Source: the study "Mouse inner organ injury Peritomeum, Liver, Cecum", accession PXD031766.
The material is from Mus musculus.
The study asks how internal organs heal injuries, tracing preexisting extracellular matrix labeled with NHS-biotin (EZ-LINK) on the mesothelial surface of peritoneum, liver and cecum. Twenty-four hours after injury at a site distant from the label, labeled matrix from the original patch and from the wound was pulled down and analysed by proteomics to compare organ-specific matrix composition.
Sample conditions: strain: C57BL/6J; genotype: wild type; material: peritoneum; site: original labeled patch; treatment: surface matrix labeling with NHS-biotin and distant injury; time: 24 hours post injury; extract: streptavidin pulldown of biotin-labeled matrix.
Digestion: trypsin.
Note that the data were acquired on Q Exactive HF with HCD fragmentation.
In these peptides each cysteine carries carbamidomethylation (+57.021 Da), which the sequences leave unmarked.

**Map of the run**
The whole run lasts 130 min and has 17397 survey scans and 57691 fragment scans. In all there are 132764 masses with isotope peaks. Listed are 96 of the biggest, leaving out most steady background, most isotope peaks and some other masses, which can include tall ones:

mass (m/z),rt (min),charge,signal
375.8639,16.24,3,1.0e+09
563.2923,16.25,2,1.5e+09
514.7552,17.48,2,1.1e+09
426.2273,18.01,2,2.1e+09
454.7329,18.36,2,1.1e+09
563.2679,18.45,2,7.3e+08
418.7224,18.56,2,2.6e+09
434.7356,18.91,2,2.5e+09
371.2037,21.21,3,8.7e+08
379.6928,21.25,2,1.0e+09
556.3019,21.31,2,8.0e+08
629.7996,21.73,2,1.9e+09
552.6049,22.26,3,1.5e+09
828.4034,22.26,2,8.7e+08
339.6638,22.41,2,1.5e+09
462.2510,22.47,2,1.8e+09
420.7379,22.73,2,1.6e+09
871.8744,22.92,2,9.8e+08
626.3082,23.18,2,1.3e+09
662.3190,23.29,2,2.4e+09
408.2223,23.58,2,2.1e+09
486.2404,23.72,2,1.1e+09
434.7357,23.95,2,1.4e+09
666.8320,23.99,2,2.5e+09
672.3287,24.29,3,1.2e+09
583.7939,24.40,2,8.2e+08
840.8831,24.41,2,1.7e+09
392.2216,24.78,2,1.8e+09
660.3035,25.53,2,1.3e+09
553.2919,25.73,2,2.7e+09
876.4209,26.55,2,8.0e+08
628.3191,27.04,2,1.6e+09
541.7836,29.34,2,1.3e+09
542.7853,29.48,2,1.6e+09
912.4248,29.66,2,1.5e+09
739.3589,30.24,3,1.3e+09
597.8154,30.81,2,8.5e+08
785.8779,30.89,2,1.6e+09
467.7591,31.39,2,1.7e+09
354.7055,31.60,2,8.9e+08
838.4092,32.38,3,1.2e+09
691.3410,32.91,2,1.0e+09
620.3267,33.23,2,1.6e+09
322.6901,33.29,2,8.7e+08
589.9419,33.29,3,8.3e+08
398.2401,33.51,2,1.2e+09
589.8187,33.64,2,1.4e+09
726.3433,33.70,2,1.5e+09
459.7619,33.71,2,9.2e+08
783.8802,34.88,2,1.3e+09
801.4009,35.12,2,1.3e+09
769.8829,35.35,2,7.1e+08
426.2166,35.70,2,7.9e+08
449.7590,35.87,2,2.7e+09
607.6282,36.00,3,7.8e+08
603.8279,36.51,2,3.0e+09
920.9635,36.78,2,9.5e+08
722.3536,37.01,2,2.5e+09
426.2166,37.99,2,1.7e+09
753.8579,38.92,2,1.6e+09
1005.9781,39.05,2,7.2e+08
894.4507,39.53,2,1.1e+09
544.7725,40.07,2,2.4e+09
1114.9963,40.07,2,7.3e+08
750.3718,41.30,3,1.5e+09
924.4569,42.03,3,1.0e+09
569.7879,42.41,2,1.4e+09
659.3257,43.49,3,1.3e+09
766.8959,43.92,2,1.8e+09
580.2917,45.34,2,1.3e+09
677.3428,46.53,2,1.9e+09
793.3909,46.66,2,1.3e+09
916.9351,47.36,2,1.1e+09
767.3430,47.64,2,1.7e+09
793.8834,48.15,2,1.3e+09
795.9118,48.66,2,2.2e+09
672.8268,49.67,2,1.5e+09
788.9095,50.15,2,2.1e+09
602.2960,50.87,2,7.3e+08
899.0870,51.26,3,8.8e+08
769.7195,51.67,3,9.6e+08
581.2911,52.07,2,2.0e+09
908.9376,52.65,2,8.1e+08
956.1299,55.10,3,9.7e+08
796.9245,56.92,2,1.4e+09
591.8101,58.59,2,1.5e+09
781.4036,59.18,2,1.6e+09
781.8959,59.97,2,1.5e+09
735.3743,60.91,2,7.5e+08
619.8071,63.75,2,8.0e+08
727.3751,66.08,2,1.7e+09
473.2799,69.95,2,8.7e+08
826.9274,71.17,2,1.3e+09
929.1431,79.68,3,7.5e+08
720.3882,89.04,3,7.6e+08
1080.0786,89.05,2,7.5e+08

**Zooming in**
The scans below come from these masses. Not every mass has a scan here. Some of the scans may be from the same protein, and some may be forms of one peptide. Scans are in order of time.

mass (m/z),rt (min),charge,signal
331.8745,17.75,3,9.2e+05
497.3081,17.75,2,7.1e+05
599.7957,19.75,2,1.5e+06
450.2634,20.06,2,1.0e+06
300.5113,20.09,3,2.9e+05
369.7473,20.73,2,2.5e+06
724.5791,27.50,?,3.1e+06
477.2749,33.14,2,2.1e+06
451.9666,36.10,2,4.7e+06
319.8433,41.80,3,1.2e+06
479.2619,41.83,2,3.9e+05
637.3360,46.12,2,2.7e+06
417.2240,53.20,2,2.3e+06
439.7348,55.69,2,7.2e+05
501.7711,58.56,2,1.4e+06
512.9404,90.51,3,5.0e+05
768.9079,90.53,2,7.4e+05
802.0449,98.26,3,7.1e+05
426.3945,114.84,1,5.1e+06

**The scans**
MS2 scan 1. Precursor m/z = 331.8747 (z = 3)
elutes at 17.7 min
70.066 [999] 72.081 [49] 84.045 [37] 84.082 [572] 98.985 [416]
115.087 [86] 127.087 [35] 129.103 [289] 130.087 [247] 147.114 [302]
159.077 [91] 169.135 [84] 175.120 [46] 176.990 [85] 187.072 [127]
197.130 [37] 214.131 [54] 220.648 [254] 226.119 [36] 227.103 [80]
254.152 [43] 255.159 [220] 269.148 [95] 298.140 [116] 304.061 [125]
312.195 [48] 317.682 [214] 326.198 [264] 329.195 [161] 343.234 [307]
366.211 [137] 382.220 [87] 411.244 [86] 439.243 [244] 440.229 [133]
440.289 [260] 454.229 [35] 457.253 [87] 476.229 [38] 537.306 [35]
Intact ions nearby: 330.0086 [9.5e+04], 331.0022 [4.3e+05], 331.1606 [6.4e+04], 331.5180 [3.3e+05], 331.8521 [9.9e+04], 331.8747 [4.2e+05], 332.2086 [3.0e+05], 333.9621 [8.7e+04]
Putative IDs:
- KKPEAPPVK, 95%
Peak identities: {"P immonium": 70.066, "K-NH3 immonium": 84.082, "y3": 343.234, "y1": 147.114, "b2++": 129.103, "b6++": 326.198, "y4": 440.289, "y4++": 220.648, "y1-NH3": 130.087, "b6-NH3++": 317.682, "b7-NH3++": 366.211, "int. PEA": 298.140, "int. PV-CO": 169.135, "int. PE": 227.103, "V immonium": 72.081, "int. PV": 197.130, "E-H2O immonium": 84.045, "b5-NH3": 537.306}

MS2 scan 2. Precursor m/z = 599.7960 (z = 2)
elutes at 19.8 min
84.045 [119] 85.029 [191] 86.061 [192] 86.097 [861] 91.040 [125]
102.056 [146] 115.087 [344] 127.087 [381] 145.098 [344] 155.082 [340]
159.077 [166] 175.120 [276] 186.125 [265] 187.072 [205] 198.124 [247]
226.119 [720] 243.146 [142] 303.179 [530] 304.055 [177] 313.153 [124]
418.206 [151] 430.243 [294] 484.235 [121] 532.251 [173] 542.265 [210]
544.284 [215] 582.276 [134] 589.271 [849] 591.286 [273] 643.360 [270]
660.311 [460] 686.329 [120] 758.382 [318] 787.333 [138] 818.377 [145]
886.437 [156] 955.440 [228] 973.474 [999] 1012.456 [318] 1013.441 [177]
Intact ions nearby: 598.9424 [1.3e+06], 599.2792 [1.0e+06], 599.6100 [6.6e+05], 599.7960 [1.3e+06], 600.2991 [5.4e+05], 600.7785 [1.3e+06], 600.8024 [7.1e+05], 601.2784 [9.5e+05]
Putative IDs:
- PQSQDVNPGTR, 99%
Peak identities: {"y9": 973.474, "b2": 226.119, "y7": 758.382, "y4": 430.243, "y1": 175.120, "p-NH3++": 591.286, "y6": 643.360, "a2": 198.124, "y5": 544.284, "y10-H2O++": 542.265, "y8": 886.437, "b3": 313.153, "Q-NH3 immonium": 84.045}

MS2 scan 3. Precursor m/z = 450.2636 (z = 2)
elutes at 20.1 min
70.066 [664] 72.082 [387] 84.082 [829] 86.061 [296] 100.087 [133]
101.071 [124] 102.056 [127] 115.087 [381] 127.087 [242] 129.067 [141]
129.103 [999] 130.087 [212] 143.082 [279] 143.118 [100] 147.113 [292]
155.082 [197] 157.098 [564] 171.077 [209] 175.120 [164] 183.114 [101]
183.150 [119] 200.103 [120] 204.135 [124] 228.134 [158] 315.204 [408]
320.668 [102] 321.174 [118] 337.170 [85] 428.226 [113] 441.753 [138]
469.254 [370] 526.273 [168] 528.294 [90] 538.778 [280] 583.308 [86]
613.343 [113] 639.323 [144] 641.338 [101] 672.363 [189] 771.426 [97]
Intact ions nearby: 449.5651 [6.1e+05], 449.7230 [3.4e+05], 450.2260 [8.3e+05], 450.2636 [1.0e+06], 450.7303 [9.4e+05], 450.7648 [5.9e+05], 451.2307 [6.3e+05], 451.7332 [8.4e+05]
Putative IDs:
- KVEVEPAK, 95%
Peak identities: {"y1-H2O": 129.103, "K-NH3 immonium": 84.082, "P immonium": 70.066, "y3": 315.204, "V immonium": 72.082, "y1": 147.113, "y1-NH3": 130.087, "y6": 672.363, "p-NH3++": 441.753, "E immonium": 102.056, "y7": 771.426}

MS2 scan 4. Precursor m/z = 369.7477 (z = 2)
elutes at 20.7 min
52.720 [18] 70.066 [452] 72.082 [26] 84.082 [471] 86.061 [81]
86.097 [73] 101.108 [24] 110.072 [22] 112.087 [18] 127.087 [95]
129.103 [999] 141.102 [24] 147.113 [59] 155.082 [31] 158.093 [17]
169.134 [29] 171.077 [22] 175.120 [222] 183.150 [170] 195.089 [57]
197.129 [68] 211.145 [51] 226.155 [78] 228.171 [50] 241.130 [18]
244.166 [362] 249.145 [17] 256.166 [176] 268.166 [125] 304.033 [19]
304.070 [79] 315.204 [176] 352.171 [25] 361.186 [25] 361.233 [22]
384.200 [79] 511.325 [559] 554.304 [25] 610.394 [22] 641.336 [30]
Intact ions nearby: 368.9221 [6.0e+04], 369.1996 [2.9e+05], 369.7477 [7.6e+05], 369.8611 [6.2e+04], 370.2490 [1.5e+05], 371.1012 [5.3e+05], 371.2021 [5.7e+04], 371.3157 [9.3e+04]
Putative IDs:
- KVPVAPK, 95%
Peak identities: {"y1-H2O": 129.103, "y5": 511.325, "K-NH3 immonium": 84.082, "P immonium": 70.066, "y2": 244.166, "y5++": 256.166, "y3": 315.204, "int. PVA": 268.166, "y2-H2O": 226.155, "int. VP": 197.129, "y1": 147.113, "b2-NH3": 211.145, "b2": 228.171, "int. VP-CO": 169.134, "V immonium": 72.082, "a1": 101.108, "p-NH3++": 361.233, "y6": 610.394}

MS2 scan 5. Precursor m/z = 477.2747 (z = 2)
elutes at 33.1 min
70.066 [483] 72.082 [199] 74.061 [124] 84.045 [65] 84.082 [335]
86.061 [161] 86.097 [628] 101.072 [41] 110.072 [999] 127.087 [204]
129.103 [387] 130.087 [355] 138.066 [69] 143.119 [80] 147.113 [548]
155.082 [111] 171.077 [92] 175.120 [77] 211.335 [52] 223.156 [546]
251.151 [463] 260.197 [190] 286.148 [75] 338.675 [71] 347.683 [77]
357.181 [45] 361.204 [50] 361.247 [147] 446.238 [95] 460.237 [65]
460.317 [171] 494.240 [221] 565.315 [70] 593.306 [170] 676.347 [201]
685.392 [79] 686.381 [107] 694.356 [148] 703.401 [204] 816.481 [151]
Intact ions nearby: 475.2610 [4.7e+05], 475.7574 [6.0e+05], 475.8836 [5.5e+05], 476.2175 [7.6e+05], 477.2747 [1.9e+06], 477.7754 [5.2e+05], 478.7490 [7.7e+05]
Putative IDs:
- HLQDVTLK, 99%
Peak identities: {"H immonium": 110.072, "L/I immonium": 86.097, "y1": 147.113, "a2": 223.156, "b2": 251.151, "y1-H2O": 129.103, "y1-NH3": 130.087, "K-NH3 immonium": 84.082, "b4": 494.240, "y6": 703.401, "b6-H2O": 676.347, "V immonium": 72.082, "y2": 260.197, "y4": 460.317, "b5": 593.306, "y7": 816.481, "b6": 694.356, "y3": 361.247, "T immonium": 74.061, "y6-NH3": 686.381, "y6-H2O": 685.392, "b6++": 347.683, "b6-H2O++": 338.675, "a5": 565.315, "Q-NH3 immonium": 84.045, "b3-H2O": 361.204, "int. LQD": 357.181, "Q immonium": 101.072}

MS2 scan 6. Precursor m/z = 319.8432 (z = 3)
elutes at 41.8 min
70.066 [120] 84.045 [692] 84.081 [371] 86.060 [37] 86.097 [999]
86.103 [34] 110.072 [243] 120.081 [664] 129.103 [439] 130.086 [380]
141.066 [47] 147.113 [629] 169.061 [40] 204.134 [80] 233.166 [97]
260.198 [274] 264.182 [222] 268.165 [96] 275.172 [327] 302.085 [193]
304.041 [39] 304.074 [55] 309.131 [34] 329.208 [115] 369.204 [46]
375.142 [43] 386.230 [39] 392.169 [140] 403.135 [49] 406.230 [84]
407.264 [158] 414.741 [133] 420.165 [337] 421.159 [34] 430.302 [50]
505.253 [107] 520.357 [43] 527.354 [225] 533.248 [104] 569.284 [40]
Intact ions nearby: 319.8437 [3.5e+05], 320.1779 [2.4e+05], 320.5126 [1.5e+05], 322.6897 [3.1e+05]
Putative IDs:
- EGNHLFLK, 99%
Peak identities: {"L/I immonium": 86.097, "E-H2O immonium": 84.045, "F immonium": 120.081, "y1": 147.113, "y1-H2O": 129.103, "y1-NH3": 130.086, "K-NH3 immonium": 84.081, "b4-H2O": 420.165, "y2": 260.198, "H immonium": 110.072, "y3": 407.264, "y7++": 414.741, "y5++": 329.208, "b5-H2O": 533.248, "y7-NH3++": 406.230, "y3++": 204.134, "b2-H2O": 169.061, "y6++": 386.230, "int. GNH": 309.131}

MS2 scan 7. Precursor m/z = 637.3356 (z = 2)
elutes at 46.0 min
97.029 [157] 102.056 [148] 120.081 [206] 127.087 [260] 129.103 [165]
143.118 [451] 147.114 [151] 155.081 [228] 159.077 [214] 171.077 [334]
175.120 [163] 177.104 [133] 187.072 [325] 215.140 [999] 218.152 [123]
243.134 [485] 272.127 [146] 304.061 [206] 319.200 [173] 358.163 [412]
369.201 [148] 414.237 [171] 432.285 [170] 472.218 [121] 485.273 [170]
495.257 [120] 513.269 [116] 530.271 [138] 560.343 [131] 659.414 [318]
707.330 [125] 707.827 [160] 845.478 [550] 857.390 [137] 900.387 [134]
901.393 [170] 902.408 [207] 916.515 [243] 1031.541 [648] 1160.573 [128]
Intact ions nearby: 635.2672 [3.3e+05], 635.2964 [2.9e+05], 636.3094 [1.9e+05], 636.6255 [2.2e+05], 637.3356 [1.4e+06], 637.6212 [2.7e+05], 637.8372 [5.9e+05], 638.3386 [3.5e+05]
Putative IDs:
- LEDAGEVQLTAK, 99%
Peak identities: {"a2": 215.140, "y10": 1031.541, "y8": 845.478, "b2": 243.134, "b3": 358.163, "int. DA": 187.072, "y6": 659.414, "y9": 916.515, "int. DA-CO": 159.077, "y3": 319.200, "y8-H2O++": 414.237, "y4": 432.285, "y1-H2O": 129.103, "y1": 147.114, "E immonium": 102.056, "y5": 560.343, "y2": 218.152}

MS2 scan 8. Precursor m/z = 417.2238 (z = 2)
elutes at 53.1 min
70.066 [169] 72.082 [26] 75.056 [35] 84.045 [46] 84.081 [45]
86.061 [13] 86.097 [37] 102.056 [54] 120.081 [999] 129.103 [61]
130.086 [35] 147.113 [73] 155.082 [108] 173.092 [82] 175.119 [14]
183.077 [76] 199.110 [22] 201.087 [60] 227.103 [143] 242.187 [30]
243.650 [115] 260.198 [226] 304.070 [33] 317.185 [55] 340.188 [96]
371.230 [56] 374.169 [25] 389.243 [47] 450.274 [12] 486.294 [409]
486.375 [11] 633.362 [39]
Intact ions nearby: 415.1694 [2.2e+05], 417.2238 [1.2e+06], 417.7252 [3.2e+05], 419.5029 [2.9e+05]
Putative IDs:
- EAFPELK, 95%
Peak identities: {"F immonium": 120.081, "y4": 486.294, "y2": 260.198, "P immonium": 70.066, "int. PE": 227.103, "y4++": 243.650, "int. PEL": 340.188, "a2": 173.092, "b2-H2O": 183.077, "y1": 147.113, "y1-H2O": 129.103, "b2": 201.087, "y3-H2O": 371.230, "y5++": 317.185, "a1": 102.056, "y3": 389.243, "E-H2O immonium": 84.045, "K-NH3 immonium": 84.081, "y5": 633.362, "L/I immonium": 86.097, "y1-NH3": 130.086, "y2-H2O": 242.187, "int. PE-CO": 199.110}

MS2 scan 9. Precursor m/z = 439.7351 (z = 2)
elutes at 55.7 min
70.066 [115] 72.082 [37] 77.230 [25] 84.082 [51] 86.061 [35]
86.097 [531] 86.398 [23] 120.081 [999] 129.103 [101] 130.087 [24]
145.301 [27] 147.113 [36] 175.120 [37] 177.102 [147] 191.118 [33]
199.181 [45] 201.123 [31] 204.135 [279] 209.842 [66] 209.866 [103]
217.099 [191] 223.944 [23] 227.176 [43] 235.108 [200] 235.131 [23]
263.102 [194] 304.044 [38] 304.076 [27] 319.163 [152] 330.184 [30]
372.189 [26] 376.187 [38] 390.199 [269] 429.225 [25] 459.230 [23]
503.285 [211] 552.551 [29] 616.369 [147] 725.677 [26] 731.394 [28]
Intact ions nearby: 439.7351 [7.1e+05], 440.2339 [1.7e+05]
Putative IDs:
- FDIIADGK, 99%
Peak identities: {"F immonium": 120.081, "L/I immonium": 86.097, "y2": 204.135, "y4": 390.199, "y5": 503.285, "a2": 235.108, "b2": 263.102, "y3": 319.163, "y6": 616.369, "y1-H2O": 129.103, "K-NH3 immonium": 84.082, "int. II-CO": 199.181, "int. II": 227.176, "b3": 376.187, "y1": 147.113, "y7": 731.394, "y4-H2O": 372.189, "y1-NH3": 130.087}

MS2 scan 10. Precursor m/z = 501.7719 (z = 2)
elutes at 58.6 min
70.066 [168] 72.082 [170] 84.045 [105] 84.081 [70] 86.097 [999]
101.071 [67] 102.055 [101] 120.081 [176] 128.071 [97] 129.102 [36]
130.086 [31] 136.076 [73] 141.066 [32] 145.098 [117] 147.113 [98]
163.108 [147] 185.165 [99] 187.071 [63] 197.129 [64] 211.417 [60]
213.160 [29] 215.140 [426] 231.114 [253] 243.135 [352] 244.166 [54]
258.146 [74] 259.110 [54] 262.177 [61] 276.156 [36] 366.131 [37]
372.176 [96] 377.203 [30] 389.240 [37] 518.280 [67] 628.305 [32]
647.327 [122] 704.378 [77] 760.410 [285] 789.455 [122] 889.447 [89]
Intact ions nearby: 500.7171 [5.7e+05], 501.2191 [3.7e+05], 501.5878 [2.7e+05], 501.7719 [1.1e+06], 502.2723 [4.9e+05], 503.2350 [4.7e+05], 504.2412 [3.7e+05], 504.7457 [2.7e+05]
Putative IDs:
- LEIEELEK, 99%
Peak identities: {"L/I immonium": 86.097, "a2": 215.140, "b2": 243.135, "y6": 760.410, "y5": 647.327, "E-H2O immonium": 84.045, "E immonium": 102.055, "y1": 147.113, "int. EIE": 372.176, "y7": 889.447, "y2-H2O": 258.146, "K-NH3 immonium": 84.081, "y4": 518.280, "y3": 389.240, "y1-H2O": 129.102, "y2": 276.156, "y1-NH3": 130.086}

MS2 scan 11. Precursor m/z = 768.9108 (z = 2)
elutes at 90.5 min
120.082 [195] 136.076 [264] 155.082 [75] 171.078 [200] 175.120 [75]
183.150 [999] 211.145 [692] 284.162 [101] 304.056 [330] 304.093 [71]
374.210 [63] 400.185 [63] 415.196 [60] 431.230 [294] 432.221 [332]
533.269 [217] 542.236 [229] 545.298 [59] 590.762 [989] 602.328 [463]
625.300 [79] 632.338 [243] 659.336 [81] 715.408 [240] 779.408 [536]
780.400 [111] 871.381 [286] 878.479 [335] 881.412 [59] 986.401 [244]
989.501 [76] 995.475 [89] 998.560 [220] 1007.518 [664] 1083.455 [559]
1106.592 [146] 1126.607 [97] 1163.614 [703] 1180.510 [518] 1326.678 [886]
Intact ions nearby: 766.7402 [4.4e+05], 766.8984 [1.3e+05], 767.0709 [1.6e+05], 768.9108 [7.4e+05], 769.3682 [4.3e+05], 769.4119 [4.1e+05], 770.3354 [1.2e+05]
Putative IDs:
- PLYGVEVFVGETAR, 99%
Peak identities: {"a2": 183.150, "y12": 1326.678, "y11": 1163.614, "b2": 211.145, "y9": 1007.518, "y7": 779.408, "y8": 878.479, "b4": 431.230, "Y immonium": 136.076, "y6": 632.338, "y5": 533.269, "F immonium": 120.082, "y10": 1106.592, "b6": 659.336, "y9-H2O": 989.501, "y1": 175.120, "b3": 374.210}

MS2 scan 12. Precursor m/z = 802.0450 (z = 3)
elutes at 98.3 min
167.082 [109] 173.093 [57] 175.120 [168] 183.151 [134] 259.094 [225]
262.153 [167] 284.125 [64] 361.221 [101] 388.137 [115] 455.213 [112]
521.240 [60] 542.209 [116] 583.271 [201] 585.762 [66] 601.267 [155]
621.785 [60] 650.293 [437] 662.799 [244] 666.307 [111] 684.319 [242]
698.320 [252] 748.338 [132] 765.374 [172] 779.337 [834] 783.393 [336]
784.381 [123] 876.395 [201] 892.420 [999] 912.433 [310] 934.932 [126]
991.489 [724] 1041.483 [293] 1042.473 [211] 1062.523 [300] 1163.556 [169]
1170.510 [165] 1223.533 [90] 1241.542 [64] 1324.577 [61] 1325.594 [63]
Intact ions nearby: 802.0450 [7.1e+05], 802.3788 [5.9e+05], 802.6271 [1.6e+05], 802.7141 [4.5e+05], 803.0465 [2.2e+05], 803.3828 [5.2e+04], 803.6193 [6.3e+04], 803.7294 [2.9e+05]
Putative IDs:
- PLEDQTVEEEATAVLECEVSR, 99%
Peak identities: {"y7": 892.420, "y6": 779.337, "y8": 991.489, "y5": 650.293, "b7": 783.393, "b8": 912.433, "y9": 1062.523, "b9": 1041.483, "b6": 684.319, "int. EE": 259.094, "b5": 583.271, "b7-H2O": 765.374, "y10": 1163.556, "y1": 175.120, "y2": 262.153, "b10": 1170.510, "a2": 183.151, "int. EEE": 388.137, "b4": 455.213, "b6-H2O": 666.307, "y3": 361.221, "b11-H2O": 1223.533, "b11": 1241.542, "b12-NH3": 1325.594, "b12-H2O": 1324.577, "int. AT": 173.093}

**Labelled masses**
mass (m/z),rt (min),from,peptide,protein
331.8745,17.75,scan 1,KKPEAPPVK,Ttn
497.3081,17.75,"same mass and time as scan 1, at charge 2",KKPEAPPVK,Ttn
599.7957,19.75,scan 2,PQSQDVNPGTR,Ttn
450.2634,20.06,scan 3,KVEVEPAK,Ttn
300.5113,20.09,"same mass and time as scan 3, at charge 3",KVEVEPAK,Ttn
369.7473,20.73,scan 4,KVPVAPK,Ttn
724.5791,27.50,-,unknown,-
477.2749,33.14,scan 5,HLQDVTLK,Ttn
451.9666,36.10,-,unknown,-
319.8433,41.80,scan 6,EGNHLFLK,Ttn
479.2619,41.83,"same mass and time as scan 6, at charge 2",EGNHLFLK,Ttn
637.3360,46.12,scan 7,LEDAGEVQLTAK,Ttn
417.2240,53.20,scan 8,EAFPELK,Ttn
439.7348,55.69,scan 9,FDIIADGK,Ttn
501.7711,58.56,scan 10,LEIEELEK,Ttn
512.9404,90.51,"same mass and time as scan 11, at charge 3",PLYGVEVFVGETAR,Ttn
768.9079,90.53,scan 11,PLYGVEVFVGETAR,Ttn
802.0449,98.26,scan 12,PLEDQTVEEEATAVLECEVSR,Ttn
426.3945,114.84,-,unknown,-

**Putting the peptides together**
- Scans 1, 2, 3, 4, 5, 6, 7, 8, 9, 10, 11 and 12: 12 peptides of Titin (Ttn, A2ASS6). These scans cover residues 5662-5672, 9512-9519, 9638-9645, 10424-10431, 11544-11550, 11799-11814, 13147-13154, 13319-13326, 13545-13558, 14048-14059 and 14079-14099 of its 35213 residues.